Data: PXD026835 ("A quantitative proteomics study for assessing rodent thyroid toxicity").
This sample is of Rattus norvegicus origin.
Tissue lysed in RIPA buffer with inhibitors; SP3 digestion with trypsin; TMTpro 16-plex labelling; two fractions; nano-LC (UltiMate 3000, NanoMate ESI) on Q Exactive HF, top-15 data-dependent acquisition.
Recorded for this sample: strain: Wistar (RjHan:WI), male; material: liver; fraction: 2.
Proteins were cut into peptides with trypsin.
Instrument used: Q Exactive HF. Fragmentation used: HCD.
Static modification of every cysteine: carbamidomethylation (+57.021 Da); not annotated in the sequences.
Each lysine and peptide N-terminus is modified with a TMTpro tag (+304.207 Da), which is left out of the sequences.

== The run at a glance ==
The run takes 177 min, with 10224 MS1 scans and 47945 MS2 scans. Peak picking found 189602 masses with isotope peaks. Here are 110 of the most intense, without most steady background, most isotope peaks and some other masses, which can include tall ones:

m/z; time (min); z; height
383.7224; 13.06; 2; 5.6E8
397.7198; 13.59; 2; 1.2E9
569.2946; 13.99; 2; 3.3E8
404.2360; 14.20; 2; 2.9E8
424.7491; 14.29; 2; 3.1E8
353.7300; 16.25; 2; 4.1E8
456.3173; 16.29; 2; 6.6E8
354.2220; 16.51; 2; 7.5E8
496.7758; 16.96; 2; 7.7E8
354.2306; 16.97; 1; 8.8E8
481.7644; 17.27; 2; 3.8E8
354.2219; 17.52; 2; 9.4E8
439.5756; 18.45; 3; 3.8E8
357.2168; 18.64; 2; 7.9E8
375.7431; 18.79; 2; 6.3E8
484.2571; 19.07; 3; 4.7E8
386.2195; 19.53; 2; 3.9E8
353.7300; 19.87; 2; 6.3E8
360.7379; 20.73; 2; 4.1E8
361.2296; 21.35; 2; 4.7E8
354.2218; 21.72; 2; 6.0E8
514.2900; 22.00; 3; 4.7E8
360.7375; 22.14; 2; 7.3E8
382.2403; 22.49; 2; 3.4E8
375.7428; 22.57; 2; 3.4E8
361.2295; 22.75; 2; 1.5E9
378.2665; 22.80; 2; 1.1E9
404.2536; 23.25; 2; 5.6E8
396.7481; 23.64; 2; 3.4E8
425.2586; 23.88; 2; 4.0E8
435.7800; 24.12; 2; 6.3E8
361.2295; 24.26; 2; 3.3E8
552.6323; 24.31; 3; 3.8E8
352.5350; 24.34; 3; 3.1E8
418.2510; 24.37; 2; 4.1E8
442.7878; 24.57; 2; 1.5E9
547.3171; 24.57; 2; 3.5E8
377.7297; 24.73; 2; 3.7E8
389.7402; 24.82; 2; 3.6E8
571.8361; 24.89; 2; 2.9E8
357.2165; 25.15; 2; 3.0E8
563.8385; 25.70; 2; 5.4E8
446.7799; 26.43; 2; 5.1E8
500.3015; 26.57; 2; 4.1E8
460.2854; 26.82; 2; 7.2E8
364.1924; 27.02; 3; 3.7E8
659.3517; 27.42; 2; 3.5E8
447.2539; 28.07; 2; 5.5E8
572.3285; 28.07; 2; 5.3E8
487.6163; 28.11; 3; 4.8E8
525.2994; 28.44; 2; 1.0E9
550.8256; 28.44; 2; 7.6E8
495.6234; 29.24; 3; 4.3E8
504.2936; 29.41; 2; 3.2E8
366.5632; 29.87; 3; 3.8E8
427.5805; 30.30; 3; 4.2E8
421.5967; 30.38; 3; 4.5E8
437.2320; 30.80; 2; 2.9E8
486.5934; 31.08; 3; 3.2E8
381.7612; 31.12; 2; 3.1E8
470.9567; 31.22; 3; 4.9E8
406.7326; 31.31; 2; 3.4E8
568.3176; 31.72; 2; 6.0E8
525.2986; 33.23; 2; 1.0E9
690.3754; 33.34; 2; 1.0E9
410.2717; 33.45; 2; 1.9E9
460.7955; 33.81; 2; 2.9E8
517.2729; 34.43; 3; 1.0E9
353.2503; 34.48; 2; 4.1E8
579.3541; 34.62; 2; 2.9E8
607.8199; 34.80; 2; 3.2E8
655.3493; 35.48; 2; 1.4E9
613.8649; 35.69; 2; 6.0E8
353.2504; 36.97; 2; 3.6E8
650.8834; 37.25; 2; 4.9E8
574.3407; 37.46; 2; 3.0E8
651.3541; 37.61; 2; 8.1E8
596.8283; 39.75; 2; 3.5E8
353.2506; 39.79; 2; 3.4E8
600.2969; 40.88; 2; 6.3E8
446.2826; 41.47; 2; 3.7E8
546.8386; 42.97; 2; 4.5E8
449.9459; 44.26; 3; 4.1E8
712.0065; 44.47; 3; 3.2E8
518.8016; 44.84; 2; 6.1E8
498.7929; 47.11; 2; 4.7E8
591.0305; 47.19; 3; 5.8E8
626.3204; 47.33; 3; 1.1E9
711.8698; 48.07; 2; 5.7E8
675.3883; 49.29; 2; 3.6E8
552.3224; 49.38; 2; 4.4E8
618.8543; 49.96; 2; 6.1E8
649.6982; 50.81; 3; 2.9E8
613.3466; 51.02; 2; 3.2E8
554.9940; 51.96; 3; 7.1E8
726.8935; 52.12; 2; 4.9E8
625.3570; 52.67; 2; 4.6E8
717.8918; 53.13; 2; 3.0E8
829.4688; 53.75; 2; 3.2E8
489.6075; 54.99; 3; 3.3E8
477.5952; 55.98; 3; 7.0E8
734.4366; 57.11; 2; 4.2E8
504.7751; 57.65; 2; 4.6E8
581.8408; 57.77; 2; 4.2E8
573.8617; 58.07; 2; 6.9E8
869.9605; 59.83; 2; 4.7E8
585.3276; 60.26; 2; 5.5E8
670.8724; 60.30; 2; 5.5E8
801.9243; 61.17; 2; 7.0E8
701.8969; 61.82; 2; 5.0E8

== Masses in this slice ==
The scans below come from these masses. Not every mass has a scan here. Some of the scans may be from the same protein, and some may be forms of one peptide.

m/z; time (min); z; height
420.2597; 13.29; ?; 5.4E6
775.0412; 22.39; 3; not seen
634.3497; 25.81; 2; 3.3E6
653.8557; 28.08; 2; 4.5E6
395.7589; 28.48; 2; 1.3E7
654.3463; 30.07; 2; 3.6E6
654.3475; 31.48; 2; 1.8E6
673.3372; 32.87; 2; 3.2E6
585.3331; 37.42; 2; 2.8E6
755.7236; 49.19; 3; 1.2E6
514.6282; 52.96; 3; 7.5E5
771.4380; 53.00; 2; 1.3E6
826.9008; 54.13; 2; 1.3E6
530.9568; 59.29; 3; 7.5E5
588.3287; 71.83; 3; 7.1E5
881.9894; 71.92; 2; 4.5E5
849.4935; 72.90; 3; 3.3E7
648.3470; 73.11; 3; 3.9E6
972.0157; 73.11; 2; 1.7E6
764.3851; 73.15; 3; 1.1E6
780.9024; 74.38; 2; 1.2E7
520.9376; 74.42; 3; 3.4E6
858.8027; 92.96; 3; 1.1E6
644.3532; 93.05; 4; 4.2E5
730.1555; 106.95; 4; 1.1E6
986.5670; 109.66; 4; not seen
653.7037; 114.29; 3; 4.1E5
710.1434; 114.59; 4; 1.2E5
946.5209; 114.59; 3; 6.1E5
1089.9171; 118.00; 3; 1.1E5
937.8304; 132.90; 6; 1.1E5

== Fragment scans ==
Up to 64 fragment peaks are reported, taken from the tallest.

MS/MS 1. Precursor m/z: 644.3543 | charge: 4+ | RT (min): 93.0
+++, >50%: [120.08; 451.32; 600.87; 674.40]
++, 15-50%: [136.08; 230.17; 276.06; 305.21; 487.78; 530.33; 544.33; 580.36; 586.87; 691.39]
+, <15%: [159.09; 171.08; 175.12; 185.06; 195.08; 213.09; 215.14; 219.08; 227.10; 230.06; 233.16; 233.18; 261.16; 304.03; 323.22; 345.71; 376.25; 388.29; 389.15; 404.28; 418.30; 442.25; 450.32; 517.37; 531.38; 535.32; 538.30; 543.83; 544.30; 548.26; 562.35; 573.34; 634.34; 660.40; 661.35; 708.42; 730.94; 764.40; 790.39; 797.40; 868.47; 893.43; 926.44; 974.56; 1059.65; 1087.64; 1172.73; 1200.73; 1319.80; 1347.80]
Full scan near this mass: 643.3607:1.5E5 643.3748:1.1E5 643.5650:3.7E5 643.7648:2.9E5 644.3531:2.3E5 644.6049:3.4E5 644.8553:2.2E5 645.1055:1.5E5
Peak identities: 451.32 = y1 +K, 580.36 = y2 +E, 708.42 = y3 +Q, 418.30 = b1 +I, 974.56 = b6, 487.78 = b6(2+), 1087.64 = b7 +I, 544.33 = b7(2+), 1200.73 = b8 +L, 600.87 = b8(2+), 1347.80 = b9 +F, 674.40 = b9(2+), 730.94 = b10(2+) +L, 868.47 = b12(2+) +CD, 562.35 = y2-H2O, 691.39 = y3-NH3, 345.71 = y3-H2O(2+), 535.32 = b7-H2O(2+), 1059.65 = a7, 1172.73 = a8, 1319.80 = a9, 227.10 = PE internal, 233.16 = LF-CO internal, 261.16 = LF internal, 276.06 = CD internal, 389.15 = LCD internal, 120.08 = imm. F, 305.21 = cleaved tag
First choice: IRPESSILFLCDMQEK
ID confidence: 0.99
Other candidates: none close
Source protein: RCG22622 (Isoc2a, A6KNQ0)

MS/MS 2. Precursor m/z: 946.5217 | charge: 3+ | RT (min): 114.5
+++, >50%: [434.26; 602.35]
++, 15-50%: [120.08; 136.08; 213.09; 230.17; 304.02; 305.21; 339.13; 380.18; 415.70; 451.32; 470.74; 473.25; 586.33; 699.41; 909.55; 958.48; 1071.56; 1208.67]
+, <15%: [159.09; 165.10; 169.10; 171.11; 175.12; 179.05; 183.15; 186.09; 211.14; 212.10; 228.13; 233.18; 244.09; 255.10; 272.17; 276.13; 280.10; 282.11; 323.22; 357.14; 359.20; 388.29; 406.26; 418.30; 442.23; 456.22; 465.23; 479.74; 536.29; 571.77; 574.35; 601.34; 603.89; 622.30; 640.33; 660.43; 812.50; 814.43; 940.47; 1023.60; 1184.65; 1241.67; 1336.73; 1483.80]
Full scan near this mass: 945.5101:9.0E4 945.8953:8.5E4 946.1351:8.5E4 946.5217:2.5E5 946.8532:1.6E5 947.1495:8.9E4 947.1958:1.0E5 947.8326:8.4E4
Peak identities: 272.17 = y2 +RP, 359.20 = y3 +S, 473.25 = y4 +N, 586.33 = y5 +L, 699.41 = y6 +L, 812.50 = y7 +L, 909.55 = y8 +P, 1023.60 = y9 +N, 1208.67 = y11 +GQ, 1336.73 = y12 +Q, 1483.80 = y13 +F, 434.26 = b1 +E, 602.35 = b3 +PA, 814.43 = b5 +PD, 958.48 = b7 +SG, 1071.56 = b8 +L, 1184.65 = b9 +L, 1241.67 = b10 +G, 456.22 = y4-NH3, 940.47 = b7-H2O, 406.26 = a1, 574.35 = a3, 169.10 = PA internal, 171.11 = GL internal, 183.15 = PL-CO internal, 186.09 = QG internal, 211.14 = PL internal, 212.10 = NP internal, 213.09 = PD internal, 228.13 = LN internal, 276.13 = FQ internal, 357.14 = PDSG internal, 120.08 = imm. F, 305.21 = cleaved tag
First choice: EPAPDSGLLGLFQGQNPLLLNSRP
ID confidence: 0.99
Other candidates: none close
Source protein: RCG22622 (Isoc2a, A6KNQ0)

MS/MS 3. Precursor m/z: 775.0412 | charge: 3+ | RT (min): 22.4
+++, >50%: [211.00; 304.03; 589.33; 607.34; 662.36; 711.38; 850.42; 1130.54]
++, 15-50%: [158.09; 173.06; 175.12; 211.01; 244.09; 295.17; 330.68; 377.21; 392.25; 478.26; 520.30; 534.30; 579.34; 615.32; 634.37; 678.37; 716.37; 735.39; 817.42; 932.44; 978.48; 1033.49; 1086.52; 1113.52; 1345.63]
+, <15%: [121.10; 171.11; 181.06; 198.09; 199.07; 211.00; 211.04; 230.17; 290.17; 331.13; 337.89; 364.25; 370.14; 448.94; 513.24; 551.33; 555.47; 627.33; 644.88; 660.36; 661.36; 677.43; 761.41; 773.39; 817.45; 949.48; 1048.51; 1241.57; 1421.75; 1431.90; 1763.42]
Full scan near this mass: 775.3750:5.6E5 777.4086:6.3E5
Peak identities: 175.12 = y1 +R, 377.21 = y3 +TT, 478.26 = y4 +T, 615.32 = y5 +H, 716.37 = y6 +T, 817.42 = y7 +T, 932.44 = y8 +D, 1033.49 = y9 +T, 1130.54 = y10 +P, 1345.63 = y12 +SQ, 392.25 = b1 +S, 520.30 = b2 +Q, 607.34 = b3 +S, 678.37 = b4 +A, 735.39 = b5 +G, 850.42 = b6 +D, 978.48 = b7 +Q, 158.09 = y1-NH3, 1113.52 = y10-NH3, 1241.57 = y11-NH3, 589.33 = b3-H2O, 660.36 = b4-H2O, 364.25 = a1, 579.34 = a3, 173.06 = GD internal, 244.09 = DQ internal, 331.13 = DQS internal
First choice: SQSAGDQSQPTDTTHTTTR
ID confidence: 0.99
Other candidates: none close
Source protein: DnaJ (Hsp40) homolog, subfamily B, member 12 (Dnajb12, Q5FVC4)

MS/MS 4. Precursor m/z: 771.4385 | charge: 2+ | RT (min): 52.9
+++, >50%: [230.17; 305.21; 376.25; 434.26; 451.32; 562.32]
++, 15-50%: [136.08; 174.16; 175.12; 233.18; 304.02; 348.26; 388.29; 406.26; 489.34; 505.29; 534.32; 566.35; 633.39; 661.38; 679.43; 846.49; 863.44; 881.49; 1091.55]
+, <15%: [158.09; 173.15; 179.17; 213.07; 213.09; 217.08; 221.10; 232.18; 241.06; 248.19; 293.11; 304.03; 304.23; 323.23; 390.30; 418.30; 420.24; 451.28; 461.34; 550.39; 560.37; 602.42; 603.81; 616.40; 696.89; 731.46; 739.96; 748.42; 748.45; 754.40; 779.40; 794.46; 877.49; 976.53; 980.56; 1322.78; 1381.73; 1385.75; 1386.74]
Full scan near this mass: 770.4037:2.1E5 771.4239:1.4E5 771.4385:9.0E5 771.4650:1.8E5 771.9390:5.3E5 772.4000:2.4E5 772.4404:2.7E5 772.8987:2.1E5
Peak identities: 451.32 = y1 +K, 566.35 = y2 +D, 679.43 = y3 +L, 794.46 = y4 +D, 881.49 = y5 +S, 980.56 = y6 +V, 434.26 = b1 +E, 562.32 = b2 +Q, 661.38 = b3 +V, 748.42 = b4 +S, 863.44 = b5 +D, 976.53 = b6 +L, 1091.55 = b7 +D, 406.26 = a1, 534.32 = a2, 633.39 = a3, 305.21 = cleaved tag
First choice: EQVSDLDK
ID confidence: 0.99
Other candidates: none close
Source protein: Melanoma inhibitory activity protein 2 (Mia2, A0A8I5ZSK4)

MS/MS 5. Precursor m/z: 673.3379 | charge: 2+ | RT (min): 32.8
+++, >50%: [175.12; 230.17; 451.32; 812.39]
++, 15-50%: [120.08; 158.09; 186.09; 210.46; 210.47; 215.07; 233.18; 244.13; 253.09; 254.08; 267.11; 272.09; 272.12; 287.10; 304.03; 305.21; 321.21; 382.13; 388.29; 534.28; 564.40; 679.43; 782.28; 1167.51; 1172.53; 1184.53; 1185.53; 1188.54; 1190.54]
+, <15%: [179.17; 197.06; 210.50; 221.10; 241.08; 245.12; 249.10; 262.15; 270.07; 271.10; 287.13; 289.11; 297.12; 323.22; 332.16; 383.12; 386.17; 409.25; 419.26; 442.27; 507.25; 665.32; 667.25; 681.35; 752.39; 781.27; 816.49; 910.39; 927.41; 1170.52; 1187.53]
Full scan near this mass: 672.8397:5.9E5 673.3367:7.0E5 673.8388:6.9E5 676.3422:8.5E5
Peak identities: 175.12 = y1 +R, 262.15 = y2 +S, 507.25 = y5 +GTS, 665.32 = y7 +AS, 812.39 = y8 +F, 927.41 = y9 +D, 419.26 = b1 +N, 534.28 = b2 +D, 681.35 = b3 +F, 752.39 = b4 +A, 158.09 = y1-NH3, 245.12 = y2-NH3, 332.16 = y3-NH3, 910.39 = y9-NH3, 120.08 = imm. F, 305.21 = cleaved tag
First choice: NDFASGTSSR
ID confidence: 0.99
Other candidates: none close
Source protein: Glycerol-3-phosphate dehydrogenase, mitochondrial (Gpd2, P35571)

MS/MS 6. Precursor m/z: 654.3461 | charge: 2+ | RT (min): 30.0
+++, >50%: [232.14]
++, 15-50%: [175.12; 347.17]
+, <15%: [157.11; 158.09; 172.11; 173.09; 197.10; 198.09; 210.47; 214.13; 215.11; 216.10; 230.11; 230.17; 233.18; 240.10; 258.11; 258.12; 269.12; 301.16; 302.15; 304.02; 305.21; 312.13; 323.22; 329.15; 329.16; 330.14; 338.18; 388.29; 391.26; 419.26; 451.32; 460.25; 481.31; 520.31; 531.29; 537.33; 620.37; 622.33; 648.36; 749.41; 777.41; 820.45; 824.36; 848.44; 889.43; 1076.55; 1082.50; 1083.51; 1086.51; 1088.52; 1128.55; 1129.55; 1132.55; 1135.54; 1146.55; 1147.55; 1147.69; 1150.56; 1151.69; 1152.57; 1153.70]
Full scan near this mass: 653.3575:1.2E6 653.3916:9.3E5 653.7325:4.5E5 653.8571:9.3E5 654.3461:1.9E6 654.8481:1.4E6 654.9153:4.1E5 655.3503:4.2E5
Peak identities: 175.12 = y1 +R, 232.14 = y2 +G, 347.17 = y3 +N[+0.9840], 460.25 = y4 +I, 531.29 = y5 +A, 889.43 = y8 +TQE, 419.26 = b1 +N, 520.31 = b2 +T, 648.36 = b3 +Q, 777.41 = b4 +E, 848.44 = b5 +A, 1076.55 = b7 +IN[+0.9840], 157.11 = y1-H2O, 158.09 = y1-NH3, 214.13 = y2-H2O, 215.11 = y2-NH3, 329.16 = y3-H2O, 330.14 = y3-NH3, 391.26 = a1, 620.37 = a3, 749.41 = a4, 820.45 = a5, 230.11 = TQ internal, 240.10 = QE-H2O internal, 258.11 = QE internal, 329.15 = QEA internal, 305.21 = cleaved tag
First choice: NTQEAIN[+0.9840]GR
ID confidence: 0.99
Other candidates: none close
Source protein: Inter alpha-trypsin inhibitor, heavy chain 4 (Itih4, F7EYF5)

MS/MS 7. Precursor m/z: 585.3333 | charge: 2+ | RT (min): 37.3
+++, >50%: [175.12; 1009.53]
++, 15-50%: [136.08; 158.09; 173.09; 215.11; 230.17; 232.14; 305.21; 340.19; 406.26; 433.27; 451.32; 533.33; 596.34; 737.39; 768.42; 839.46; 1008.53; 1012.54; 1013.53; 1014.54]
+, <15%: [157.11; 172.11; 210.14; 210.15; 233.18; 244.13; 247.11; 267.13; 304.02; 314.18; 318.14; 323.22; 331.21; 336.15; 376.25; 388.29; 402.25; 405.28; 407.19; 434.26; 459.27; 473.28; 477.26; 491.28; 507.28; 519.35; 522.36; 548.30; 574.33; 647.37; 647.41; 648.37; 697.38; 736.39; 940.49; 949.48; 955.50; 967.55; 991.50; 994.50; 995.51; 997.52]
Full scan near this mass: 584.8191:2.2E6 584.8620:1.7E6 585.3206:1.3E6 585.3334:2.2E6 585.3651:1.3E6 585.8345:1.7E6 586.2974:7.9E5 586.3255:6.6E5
Peak identities: 175.12 = y1 +R, 232.14 = y2 +G, 331.21 = y3 +V, 402.25 = y4 +A, 473.28 = y5 +A, 574.33 = y6 +T, 737.39 = y7 +Y, 433.27 = b1 +Q, 596.34 = b2 +Y, 697.38 = b3 +T, 768.42 = b4 +A, 839.46 = b5 +A, 157.11 = y1-H2O, 158.09 = y1-NH3, 215.11 = y2-NH3, 314.18 = y3-NH3, 405.28 = a1, 244.13 = TAA internal, 318.14 = YTA-H2O internal, 336.15 = YTA internal, 407.19 = YTAA internal, 136.08 = imm. Y, 305.21 = cleaved tag
First choice: QYTAAVGR
ID confidence: 0.99
Other candidates: none close
Source protein: Inter alpha-trypsin inhibitor, heavy chain 4 (Itih4, F7EYF5)

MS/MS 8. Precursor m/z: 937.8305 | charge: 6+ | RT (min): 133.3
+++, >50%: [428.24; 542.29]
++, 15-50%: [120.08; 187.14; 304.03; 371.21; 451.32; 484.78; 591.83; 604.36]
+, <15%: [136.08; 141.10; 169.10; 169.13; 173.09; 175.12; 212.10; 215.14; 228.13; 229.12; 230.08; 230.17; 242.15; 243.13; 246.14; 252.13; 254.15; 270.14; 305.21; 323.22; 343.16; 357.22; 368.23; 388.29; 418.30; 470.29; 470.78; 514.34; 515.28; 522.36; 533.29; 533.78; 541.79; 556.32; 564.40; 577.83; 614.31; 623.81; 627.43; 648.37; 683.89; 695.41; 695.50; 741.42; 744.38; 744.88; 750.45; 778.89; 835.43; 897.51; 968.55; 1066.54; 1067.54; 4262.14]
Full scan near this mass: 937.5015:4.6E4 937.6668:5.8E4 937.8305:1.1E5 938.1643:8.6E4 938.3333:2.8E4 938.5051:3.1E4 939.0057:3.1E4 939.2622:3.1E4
Peak identities: no assignments
First choice: no confident match

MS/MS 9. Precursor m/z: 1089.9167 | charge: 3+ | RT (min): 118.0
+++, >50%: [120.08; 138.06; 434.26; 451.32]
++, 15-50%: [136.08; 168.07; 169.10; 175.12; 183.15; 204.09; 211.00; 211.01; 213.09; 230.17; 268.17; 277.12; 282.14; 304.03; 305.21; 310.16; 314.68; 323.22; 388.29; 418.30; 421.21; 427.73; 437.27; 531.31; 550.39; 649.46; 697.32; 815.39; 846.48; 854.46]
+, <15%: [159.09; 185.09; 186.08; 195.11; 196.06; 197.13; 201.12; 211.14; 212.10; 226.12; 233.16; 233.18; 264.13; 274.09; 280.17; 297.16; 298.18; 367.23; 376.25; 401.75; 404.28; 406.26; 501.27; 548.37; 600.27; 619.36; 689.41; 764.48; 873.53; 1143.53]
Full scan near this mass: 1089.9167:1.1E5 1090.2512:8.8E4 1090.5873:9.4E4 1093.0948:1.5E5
Peak identities: 451.32 = y1 +K, 550.39 = y2 +V, 649.46 = y3 +V, 764.48 = y4 +D, 846.48 = y13(2+), 434.26 = b1 +E, 531.31 = b2 +P, 854.46 = b5 +PPE, 406.26 = a1, 264.13 = PPS-H2O internal, 280.17 = PSI-H2O internal, 282.14 = PPS internal, 298.18 = PSI internal, 421.21 = PPPE internal, 600.27 = PPEFE internal, 697.32 = PPPEFE internal, 120.08 = imm. F, 305.21 = cleaved tag
First choice: EPPPEFEFIADPPSISAFDLDVVK
ID confidence: 0.90
Other candidates: none close
Source protein: Splicing factor 3A subunit 1 (Sf3a1, D3ZQM0)

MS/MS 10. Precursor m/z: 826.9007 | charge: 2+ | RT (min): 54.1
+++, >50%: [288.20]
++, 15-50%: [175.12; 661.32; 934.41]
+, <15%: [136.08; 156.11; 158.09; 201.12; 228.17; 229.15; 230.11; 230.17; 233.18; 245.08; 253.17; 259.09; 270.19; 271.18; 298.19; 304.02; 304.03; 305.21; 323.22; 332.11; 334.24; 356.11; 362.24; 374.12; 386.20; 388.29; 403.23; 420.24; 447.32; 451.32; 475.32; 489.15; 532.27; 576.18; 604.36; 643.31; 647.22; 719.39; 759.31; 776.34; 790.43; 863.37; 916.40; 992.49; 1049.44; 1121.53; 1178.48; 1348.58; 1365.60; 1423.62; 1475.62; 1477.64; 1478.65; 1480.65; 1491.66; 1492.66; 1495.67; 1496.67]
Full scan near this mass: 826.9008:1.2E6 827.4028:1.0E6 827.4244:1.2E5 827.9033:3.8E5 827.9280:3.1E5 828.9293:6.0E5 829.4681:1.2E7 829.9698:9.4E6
Peak identities: 175.12 = y1 +R, 288.20 = y2 +L, 403.23 = y3 +D, 532.27 = y4 +E, 661.32 = y5 +E, 776.34 = y6 +D, 863.37 = y7 +S, 934.41 = y8 +A, 1049.44 = y9 +D, 1178.48 = y10 +E, 362.24 = b1 +G, 475.32 = b2 +I, 604.36 = b3 +E, 719.39 = b4 +D, 790.43 = b5 +A, 992.49 = b7 +SD, 1121.53 = b8 +E, 1365.60 = b10 +ED, 158.09 = y1-NH3, 270.19 = y2-H2O, 271.18 = y2-NH3, 386.20 = y3-NH3, 643.31 = y5-H2O, 759.31 = y6-NH3, 916.40 = y8-H2O, 334.24 = a1, 447.32 = a2, 245.08 = ED internal, 259.09 = EE internal, 332.11 = SDE internal, 356.11 = DEE-H2O internal, 374.12 = DEE internal, 489.15 = DEED internal, 305.21 = cleaved tag
First choice: GIEDASDEEDLR
ID confidence: 0.99
Other candidates: none close
Source protein: Protein kinase C and casein kinase substrate in neurons 3 (Pacsin3, A0A8I6AS02)

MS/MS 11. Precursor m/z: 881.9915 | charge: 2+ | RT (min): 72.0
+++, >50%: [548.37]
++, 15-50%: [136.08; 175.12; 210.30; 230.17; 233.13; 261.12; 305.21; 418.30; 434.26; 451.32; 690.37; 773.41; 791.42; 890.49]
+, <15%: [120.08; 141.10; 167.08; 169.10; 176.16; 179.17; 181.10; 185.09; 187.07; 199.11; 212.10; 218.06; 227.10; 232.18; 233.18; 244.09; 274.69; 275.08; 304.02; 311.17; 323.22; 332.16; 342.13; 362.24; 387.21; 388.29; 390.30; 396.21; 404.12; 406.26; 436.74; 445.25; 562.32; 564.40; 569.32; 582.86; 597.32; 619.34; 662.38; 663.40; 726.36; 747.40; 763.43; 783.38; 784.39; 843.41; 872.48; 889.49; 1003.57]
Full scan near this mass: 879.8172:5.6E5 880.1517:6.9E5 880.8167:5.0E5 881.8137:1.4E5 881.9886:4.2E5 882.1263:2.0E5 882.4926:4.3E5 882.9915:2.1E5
Peak identities: 451.32 = y1 +K, 564.40 = y2 +L, 434.26 = b1 +E, 597.32 = b2 +Y, 726.36 = b3 +E, 783.38 = b4 +G, 406.26 = a1, 569.32 = a2, 136.08 = imm. Y, 305.21 = cleaved tag
First choice: EYEGLESSLK
ID confidence: 0.99
Other candidates: none close
Source protein: Melanoma inhibitory activity protein 2 (Mia2, A0A8I5ZSK4)

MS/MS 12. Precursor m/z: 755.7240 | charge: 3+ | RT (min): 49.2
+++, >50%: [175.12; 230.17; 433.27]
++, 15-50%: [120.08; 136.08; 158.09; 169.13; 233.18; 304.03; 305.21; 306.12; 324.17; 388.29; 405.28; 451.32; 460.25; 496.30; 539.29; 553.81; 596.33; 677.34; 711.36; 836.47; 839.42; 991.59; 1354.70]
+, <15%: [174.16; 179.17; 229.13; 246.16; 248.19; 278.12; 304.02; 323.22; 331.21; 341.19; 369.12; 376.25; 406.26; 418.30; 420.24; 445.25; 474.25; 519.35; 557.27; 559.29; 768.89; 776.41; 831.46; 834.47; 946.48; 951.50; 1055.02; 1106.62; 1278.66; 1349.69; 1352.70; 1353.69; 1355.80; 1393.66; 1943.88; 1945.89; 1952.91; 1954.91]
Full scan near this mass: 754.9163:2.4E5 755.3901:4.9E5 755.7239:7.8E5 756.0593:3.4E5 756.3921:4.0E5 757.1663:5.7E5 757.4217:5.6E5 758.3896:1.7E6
Peak identities: 175.12 = y1 +R, 246.16 = y2 +A, 445.25 = y4 +QA, 559.29 = y5 +N, 991.59 = y6 +K, 496.30 = y6(2+), 1106.62 = y7 +D, 553.81 = y7(2+), 1278.66 = y9 +GD, 433.27 = b1 +Q, 596.33 = b2 +Y, 711.36 = b3 +D, 839.42 = b4 +Q, 158.09 = y1-NH3, 229.13 = y2-NH3, 768.89 = y11-NH3(2+), 405.28 = a1, 120.08 = imm. F, 136.08 = imm. Y, 305.21 = cleaved tag
First choice: QYDQFGDDKNQAAR picked at isotope +1
ID confidence: 0.99
Other candidates: none close
Source protein: DnaJ (Hsp40) homolog, subfamily B, member 12 (Dnajb12, Q5FVC4)

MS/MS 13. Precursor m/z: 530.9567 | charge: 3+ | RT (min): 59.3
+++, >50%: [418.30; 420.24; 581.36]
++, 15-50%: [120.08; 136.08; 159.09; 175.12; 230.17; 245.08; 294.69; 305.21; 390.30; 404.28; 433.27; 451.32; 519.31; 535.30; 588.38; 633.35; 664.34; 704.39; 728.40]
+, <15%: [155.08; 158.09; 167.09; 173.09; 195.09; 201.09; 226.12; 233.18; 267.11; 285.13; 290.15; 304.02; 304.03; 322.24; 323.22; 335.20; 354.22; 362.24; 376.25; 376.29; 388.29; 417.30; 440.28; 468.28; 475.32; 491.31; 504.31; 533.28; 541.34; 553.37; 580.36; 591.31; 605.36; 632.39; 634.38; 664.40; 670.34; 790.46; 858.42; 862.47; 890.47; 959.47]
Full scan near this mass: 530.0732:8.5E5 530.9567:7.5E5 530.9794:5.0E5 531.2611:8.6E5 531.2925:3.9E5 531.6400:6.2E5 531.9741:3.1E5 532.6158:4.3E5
Peak identities: 175.12 = y1 +R, 535.30 = y4 +FNV, 664.34 = y5 +E, 858.42 = y7 +GH, 959.47 = y8 +T, 420.24 = b1 +D, 519.31 = b2 +V, 632.39 = b3 +L, 790.46 = b5 +TG, 158.09 = y1-NH3, 491.31 = a2, 120.08 = imm. F, 305.21 = cleaved tag
First choice: DVLTGHEFNVR
ID confidence: 0.99
Other candidates: none close
Source protein: Glycerol-3-phosphate dehydrogenase, mitochondrial (Gpd2, P35571)

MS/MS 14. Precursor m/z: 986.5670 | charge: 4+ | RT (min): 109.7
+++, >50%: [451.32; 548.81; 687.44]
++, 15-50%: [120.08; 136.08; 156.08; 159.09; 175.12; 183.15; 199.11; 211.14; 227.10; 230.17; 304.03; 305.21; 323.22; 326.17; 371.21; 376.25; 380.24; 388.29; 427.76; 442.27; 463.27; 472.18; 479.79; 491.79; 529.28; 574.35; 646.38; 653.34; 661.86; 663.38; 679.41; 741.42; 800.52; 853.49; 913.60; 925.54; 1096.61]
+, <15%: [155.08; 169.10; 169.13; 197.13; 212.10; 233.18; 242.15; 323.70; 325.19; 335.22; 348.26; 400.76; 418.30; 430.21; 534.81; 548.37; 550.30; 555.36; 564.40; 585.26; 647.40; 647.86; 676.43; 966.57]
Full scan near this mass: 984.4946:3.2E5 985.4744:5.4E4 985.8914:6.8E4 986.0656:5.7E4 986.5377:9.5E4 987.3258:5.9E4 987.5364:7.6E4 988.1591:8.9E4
Peak identities: 451.32 = y1 +K, 679.41 = y3 +PM, 376.25 = b1 +A, 574.35 = b3 +PT, 687.44 = b4 +I, 800.52 = b5 +I, 913.60 = b6 +L, 348.26 = a1, 305.21 = cleaved tag
First choice: APTIILPLPGSGVDQLCVDILHSEKPMK picked at isotope +2
ID confidence: 0.90
Other candidates: none close
Source protein: Inter alpha-trypsin inhibitor, heavy chain 4 (Itih4, F7EYF5)

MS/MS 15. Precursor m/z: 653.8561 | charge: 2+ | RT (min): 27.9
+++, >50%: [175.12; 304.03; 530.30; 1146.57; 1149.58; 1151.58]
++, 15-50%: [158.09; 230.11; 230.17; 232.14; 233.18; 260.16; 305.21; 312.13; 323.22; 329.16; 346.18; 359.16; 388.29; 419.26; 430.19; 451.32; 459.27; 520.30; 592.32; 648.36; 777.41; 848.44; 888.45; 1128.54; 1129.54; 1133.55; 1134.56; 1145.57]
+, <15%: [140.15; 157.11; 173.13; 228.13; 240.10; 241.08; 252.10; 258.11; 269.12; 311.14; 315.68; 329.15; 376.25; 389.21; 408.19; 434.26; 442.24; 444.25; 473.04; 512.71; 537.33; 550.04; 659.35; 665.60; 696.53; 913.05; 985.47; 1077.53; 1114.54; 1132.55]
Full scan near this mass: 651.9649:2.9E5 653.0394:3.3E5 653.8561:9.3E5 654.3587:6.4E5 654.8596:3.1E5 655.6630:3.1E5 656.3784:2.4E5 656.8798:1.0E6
Compared with scan 6, the neutral mass is about 0.98 Da lighter. Recurring here: scan 6's b1, b2, b3, b4, b5, y1 and y2. Moved by the same mass: scan 6's y3 to 346.18, y4 to 459.27, y5 to 530.30, y8 to 888.45.
Peak identities: 175.12 = y1 +R, 232.14 = y2 +G, 346.18 = y3 +N, 459.27 = y4 +I, 530.30 = y5 +A, 659.35 = y6 +E, 888.45 = y8 +TQ, 419.26 = b1 +N, 520.30 = b2 +T, 648.36 = b3 +Q, 777.41 = b4 +E, 848.44 = b5 +A, 157.11 = y1-H2O, 158.09 = y1-NH3, 329.16 = y3-NH3, 442.24 = y4-NH3, 311.14 = QEA-H2O internal, 329.15 = QEA internal, 359.16 = TQE internal, 430.19 = TQEA internal, 305.21 = cleaved tag
First choice: NTQEAINGR
ID confidence: 0.99
Other candidates: none close
Source protein: Inter alpha-trypsin inhibitor, heavy chain 4 (Itih4, F7EYF5)

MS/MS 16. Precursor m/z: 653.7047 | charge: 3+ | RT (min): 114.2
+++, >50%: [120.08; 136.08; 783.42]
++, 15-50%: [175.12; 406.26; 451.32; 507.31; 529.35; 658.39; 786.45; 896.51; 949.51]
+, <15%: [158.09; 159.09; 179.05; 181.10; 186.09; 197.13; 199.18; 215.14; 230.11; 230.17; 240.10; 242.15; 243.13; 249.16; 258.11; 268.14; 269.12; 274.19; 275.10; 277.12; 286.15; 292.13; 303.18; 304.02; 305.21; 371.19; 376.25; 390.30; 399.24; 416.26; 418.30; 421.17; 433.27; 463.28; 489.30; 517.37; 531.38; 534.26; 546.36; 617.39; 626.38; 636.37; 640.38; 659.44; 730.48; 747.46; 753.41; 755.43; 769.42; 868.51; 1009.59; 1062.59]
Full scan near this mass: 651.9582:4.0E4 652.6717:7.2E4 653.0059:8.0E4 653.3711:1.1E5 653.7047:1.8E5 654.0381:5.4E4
Peak identities: 175.12 = y1 +R, 303.18 = y2 +Q, 416.26 = y3 +L, 529.35 = y4 +L, 658.39 = y5 +E, 786.45 = y6 +Q, 949.51 = y7 +Y, 1062.59 = y8 +I, 406.26 = b1 +T, 507.31 = b2 +T, 783.42 = b4 +FE, 896.51 = b5 +L, 1009.59 = b6 +I, 158.09 = y1-NH3, 286.15 = y2-NH3, 399.24 = y3-NH3, 640.38 = y5-H2O, 769.42 = y6-NH3, 489.30 = b2-H2O, 636.37 = b3-H2O, 626.38 = a3, 755.43 = a4, 868.51 = a5, 215.14 = EL-CO internal, 230.11 = QE-CO internal, 240.10 = QE-H2O internal, 242.15 = LQ internal, 243.13 = EL internal, 258.11 = QE internal, 277.12 = FE internal, 292.13 = YQ internal, 371.19 = QEL internal, 421.17 = YQE internal, 534.26 = IYQE internal, 120.08 = imm. F, 136.08 = imm. Y, 305.21 = cleaved tag
First choice: TTFELIYQELLQR picked at isotope +1
ID confidence: 0.99
Other candidates: none close
Source protein: Inter alpha-trypsin inhibitor, heavy chain 4 (Itih4, F7EYF5)

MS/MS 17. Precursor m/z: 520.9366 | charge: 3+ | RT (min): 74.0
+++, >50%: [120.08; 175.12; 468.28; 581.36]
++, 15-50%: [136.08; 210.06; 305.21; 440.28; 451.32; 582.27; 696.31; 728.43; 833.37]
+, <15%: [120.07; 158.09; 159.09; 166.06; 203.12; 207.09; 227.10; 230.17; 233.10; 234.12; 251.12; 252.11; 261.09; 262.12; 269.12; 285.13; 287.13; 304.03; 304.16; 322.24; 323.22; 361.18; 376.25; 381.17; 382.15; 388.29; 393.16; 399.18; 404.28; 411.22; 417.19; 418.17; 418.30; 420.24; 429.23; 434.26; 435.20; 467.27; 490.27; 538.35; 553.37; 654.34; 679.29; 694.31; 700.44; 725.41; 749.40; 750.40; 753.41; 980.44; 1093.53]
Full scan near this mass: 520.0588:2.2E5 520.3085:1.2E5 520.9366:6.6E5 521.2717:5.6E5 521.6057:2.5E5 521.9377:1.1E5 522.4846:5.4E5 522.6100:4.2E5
Peak identities: 175.12 = y1 +R, 304.16 = y2 +E, 435.20 = y3 +M, 582.27 = y4 +F, 696.31 = y5 +N, 833.37 = y6 +H, 417.19 = y6(2+), 980.44 = y7 +F, 1093.53 = y8 +I, 468.28 = b1 +Y, 581.36 = b2 +I, 728.43 = b3 +F, 490.27 = b5(2+) +HN, 158.09 = y1-NH3, 287.13 = y2-NH3, 418.17 = y3-NH3, 679.29 = y5-NH3, 440.28 = a1, 553.37 = a2, 700.44 = a3, 233.10 = ME-CO internal, 234.12 = NF-CO internal, 252.11 = HN internal, 261.09 = ME internal, 262.12 = NF internal, 285.13 = FH internal, 393.16 = NFM internal, 399.18 = FHN internal, 120.08 = imm. F, 136.08 = imm. Y, 305.21 = cleaved tag
First choice: YIFHNFMER
ID confidence: 0.99
Other candidates: none close
Source protein: Inter alpha-trypsin inhibitor, heavy chain 4 (Itih4, F7EYF5)

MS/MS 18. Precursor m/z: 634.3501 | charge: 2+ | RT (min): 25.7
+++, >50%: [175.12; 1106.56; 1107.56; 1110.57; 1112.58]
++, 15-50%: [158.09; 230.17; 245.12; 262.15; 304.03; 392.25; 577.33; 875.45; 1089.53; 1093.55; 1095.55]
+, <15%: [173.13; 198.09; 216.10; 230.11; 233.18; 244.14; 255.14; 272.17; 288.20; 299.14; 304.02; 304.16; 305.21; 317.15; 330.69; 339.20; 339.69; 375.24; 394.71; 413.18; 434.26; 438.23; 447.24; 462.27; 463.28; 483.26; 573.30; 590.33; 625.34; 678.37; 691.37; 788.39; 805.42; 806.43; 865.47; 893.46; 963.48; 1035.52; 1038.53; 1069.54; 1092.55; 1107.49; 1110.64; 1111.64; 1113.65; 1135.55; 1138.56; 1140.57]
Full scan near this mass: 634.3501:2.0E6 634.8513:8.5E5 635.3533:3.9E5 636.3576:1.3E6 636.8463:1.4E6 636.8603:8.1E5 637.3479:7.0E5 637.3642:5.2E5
Peak identities: 175.12 = y1 +R, 262.15 = y2 +S, 375.24 = y3 +I, 462.27 = y4 +S, 590.33 = y5 +Q, 691.37 = y6 +T, 805.42 = y7 +N, 392.25 = b1 +S, 463.28 = b2 +A, 577.33 = b3 +N, 678.37 = b4 +T, 806.43 = b5 +Q, 893.46 = b6 +S, 158.09 = y1-NH3, 244.14 = y2-H2O, 245.12 = y2-NH3, 573.30 = y5-NH3, 788.39 = y7-NH3, 875.45 = b6-H2O, 865.47 = a6, 625.34 = prec-H2O(2+), 299.14 = TQS-H2O internal, 317.15 = TQS internal, 305.21 = cleaved tag
First choice: SANTQSISR
ID confidence: 0.99
Other candidates: none close
Source protein: Glycerol-3-phosphate dehydrogenase, mitochondrial (Gpd2, P35571)

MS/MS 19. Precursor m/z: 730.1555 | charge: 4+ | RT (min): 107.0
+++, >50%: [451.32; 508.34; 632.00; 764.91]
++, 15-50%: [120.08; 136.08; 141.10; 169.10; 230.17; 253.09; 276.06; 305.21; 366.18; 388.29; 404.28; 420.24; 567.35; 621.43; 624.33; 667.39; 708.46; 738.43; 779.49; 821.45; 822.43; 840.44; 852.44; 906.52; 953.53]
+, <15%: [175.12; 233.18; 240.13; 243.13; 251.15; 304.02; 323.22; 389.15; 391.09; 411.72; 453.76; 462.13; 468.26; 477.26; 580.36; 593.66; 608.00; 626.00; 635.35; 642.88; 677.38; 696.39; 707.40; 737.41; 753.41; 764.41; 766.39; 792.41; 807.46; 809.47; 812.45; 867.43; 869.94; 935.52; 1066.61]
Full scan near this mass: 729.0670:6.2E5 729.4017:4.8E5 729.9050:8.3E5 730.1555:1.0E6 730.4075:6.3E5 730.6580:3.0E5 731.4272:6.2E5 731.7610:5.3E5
Peak identities: 451.32 = y1 +K, 580.36 = y2 +E, 840.44 = y4 +EM, 477.26 = y5(2+) +L, 953.53 = b6, 1066.61 = b7 +I, 822.43 = y4-H2O, 411.72 = y4-H2O(2+), 468.26 = y5-H2O(2+), 935.52 = b6-H2O, 120.08 = imm. F, 305.21 = cleaved tag
First choice: GVTPFM[+15.9949]IFFKDGLEMEK
ID confidence: 0.45
Other candidates: none close
Source protein: Translationally-controlled tumor protein (Tpt1, P63029), if the peptide is right

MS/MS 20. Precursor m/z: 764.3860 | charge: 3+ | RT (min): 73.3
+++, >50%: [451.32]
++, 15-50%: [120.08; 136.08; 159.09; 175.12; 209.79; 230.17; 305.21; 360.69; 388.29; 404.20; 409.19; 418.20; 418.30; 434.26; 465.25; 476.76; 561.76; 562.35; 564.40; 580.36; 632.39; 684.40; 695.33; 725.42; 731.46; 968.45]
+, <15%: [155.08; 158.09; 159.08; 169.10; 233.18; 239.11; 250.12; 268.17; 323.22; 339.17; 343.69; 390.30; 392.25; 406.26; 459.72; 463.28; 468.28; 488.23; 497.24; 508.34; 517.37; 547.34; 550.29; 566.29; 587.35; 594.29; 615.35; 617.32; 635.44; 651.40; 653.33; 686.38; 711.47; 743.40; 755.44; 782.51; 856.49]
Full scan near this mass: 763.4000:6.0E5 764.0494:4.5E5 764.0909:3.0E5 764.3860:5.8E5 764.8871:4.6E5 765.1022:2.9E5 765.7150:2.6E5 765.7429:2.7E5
Peak identities: 451.32 = y1 +K, 580.36 = y2 +E, 651.40 = y3 +A, 465.25 = b1 +C, 566.29 = b2 +T, 653.33 = b3 +S, 968.45 = b5 +WE, 562.35 = y2-H2O, 159.09 = imm. W, 305.21 = cleaved tag
First choice: CTSWELATEEQAEK picked at isotope +1
ID confidence: 0.60
Other candidates: CTSWELATEEQ[+0.9840]AEK, 0.20
The extra dalton could be deamidation or an isotope peak.
Source protein: Attractin (Atrn, Q99J86), if the peptide is right

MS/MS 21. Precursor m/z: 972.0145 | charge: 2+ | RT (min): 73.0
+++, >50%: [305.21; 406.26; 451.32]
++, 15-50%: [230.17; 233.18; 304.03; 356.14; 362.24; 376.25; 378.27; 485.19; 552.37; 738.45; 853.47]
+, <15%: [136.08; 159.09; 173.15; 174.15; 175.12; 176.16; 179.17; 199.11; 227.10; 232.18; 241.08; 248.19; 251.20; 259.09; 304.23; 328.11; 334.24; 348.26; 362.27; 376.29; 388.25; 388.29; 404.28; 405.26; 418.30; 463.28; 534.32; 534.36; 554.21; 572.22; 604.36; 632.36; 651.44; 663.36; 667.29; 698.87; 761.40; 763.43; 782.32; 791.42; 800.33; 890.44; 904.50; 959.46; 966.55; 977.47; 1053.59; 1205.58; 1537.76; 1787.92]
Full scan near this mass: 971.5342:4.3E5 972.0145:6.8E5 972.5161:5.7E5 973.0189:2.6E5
Peak identities: 451.32 = y1 +K, 552.37 = y2 +T, 738.45 = y3 +W, 853.47 = y4 +D, 966.55 = y5 +I, 1053.59 = y6 +S, 1537.76 = y10, 406.26 = b1 +T, 632.36 = b3 +PE, 761.40 = b4 +E, 890.44 = b5 +E, 977.47 = b6 +S, 1205.58 = b8 +ID, 534.36 = y2-H2O, 959.46 = b6-H2O, 378.27 = a1, 604.36 = a3, 199.11 = PE-CO internal, 227.10 = PE internal, 241.08 = EE-H2O internal, 259.09 = EE internal, 356.14 = PEE internal, 485.19 = PEEE internal, 572.22 = PEEES internal, 159.09 = imm. W, 305.21 = cleaved tag
First choice: TPEEESIDWTK
ID confidence: 0.99
Other candidates: none close
Source protein: Lman2 protein (Lman2, B0BNG3)
Likely interfering peptide: ASAEQIEEEVTK, charge 2, m/z 971.54; its peaks: 463.28 = b2, 534.32 = b3, 651.44 = y3, 663.36 = b4, 791.42 = b5, 904.50 = b6

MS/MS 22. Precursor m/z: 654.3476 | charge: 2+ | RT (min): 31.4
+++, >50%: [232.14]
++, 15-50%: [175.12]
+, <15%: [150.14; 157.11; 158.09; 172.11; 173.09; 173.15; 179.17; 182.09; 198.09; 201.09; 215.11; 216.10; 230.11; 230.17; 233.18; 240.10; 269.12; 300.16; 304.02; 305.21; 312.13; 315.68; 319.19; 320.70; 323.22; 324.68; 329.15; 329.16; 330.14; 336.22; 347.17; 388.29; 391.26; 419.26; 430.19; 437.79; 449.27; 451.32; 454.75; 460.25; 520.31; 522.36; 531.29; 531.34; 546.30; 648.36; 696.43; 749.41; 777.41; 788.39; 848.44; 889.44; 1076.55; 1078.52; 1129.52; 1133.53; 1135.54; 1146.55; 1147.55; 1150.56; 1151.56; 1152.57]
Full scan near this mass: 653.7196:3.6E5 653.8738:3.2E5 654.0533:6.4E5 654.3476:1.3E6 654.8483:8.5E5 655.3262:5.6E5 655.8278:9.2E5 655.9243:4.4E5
The same precursor as scan 6. The peaks in common include that scan's b5, b7, y1, y2, y3, y4, y5 and y8.
Peak identities: 175.12 = y1 +R, 232.14 = y2 +G, 347.17 = y3 +N[+0.9840], 460.25 = y4 +I, 531.29 = y5 +A, 788.39 = y7 +QE, 889.44 = y8 +T, 419.26 = b1 +N, 520.31 = b2 +T, 648.36 = b3 +Q, 777.41 = b4 +E, 848.44 = b5 +A, 1076.55 = b7 +IN[+0.9840], 157.11 = y1-H2O, 158.09 = y1-NH3, 215.11 = y2-NH3, 329.16 = y3-H2O, 330.14 = y3-NH3, 391.26 = a1, 749.41 = a4, 173.09 = EA-CO internal, 201.09 = EA internal, 230.11 = TQ internal, 300.16 = AIN[+0.9840] internal, 329.15 = QEA internal, 430.19 = TQEA internal, 305.21 = cleaved tag
First choice: NTQEAIN[+0.9840]GR
ID confidence: 0.99
Other candidates: none close
Source protein: Inter alpha-trypsin inhibitor, heavy chain 4 (Itih4, F7EYF5)

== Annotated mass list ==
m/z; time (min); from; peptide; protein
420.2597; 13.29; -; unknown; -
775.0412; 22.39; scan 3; SQSAGDQSQPTDTTHTTTR; Dnajb12
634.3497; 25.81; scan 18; SANTQSISR; Gpd2
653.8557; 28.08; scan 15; NTQEAINGR; Itih4
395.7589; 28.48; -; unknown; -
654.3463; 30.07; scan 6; NTQEAIN[+0.9840]GR; Itih4
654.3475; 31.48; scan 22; NTQEAIN[+0.9840]GR; Itih4
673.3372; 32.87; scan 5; NDFASGTSSR; Gpd2
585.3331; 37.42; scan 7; QYTAAVGR; Itih4
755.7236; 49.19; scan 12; QYDQFGDDKNQAAR picked at isotope +1; Dnajb12
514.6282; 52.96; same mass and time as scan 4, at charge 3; EQVSDLDK; Mia2
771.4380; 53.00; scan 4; EQVSDLDK; Mia2
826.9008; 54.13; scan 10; GIEDASDEEDLR; Pacsin3
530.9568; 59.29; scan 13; DVLTGHEFNVR; Gpd2
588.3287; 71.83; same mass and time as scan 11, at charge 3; EYEGLESSLK; Mia2
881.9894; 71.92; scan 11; EYEGLESSLK; Mia2
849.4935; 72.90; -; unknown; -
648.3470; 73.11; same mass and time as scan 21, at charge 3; TPEEESIDWTK; Lman2
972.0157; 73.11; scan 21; TPEEESIDWTK; Lman2
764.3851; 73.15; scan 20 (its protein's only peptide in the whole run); CTSWELATEEQAEK picked at isotope +1 (uncertain); Atrn, if the peptide is right (rests on one peptide)
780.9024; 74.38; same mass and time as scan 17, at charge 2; YIFHNFMER; Itih4
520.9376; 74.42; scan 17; YIFHNFMER; Itih4
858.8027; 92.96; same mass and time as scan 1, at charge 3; IRPESSILFLCDMQEK; Isoc2a
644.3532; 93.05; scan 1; IRPESSILFLCDMQEK; Isoc2a
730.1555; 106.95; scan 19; GVTPFM[+15.9949]IFFKDGLEMEK (only a guess); Tpt1, if the peptide is right
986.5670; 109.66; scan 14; APTIILPLPGSGVDQLCVDILHSEKPMK picked at isotope +2; Itih4
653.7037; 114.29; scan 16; TTFELIYQELLQR picked at isotope +1; Itih4
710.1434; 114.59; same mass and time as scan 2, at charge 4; EPAPDSGLLGLFQGQNPLLLNSRP; Isoc2a
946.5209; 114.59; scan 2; EPAPDSGLLGLFQGQNPLLLNSRP; Isoc2a
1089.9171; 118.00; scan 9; EPPPEFEFIADPPSISAFDLDVVK; Sf3a1
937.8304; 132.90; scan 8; unknown; -

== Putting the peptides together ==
- Scans 1 and 2: 2 peptides of RCG22622 (Isoc2a, A6KNQ0). These scans cover residues 11-26 and 186-209 of its 209 residues.
- Scans 3 and 12: 2 peptides of DnaJ (Hsp40) homolog, subfamily B, member 12 (Dnajb12, Q5FVC4). These scans cover residues 54-72 and 170-183 of its 378 residues.
- Scans 4 and 11: 2 peptides of Melanoma inhibitory activity protein 2 (Mia2, A0A8I5ZSK4). These scans cover residues 699-708 and 838-845 of its 1405 residues.
- Scans 5, 13 and 18: 3 peptides of Glycerol-3-phosphate dehydrogenase, mitochondrial (Gpd2, P35571). These scans cover residues 101-110, 272-282 and 410-418 of its 727 residues.
- Scans 6, 7, 14, 15, 16, 17 and 22: 5 peptides of Inter alpha-trypsin inhibitor, heavy chain 4 (Itih4, F7EYF5). These scans cover residues 104-111, 140-152, 401-409, 538-546 and 741-768 of its 933 residues.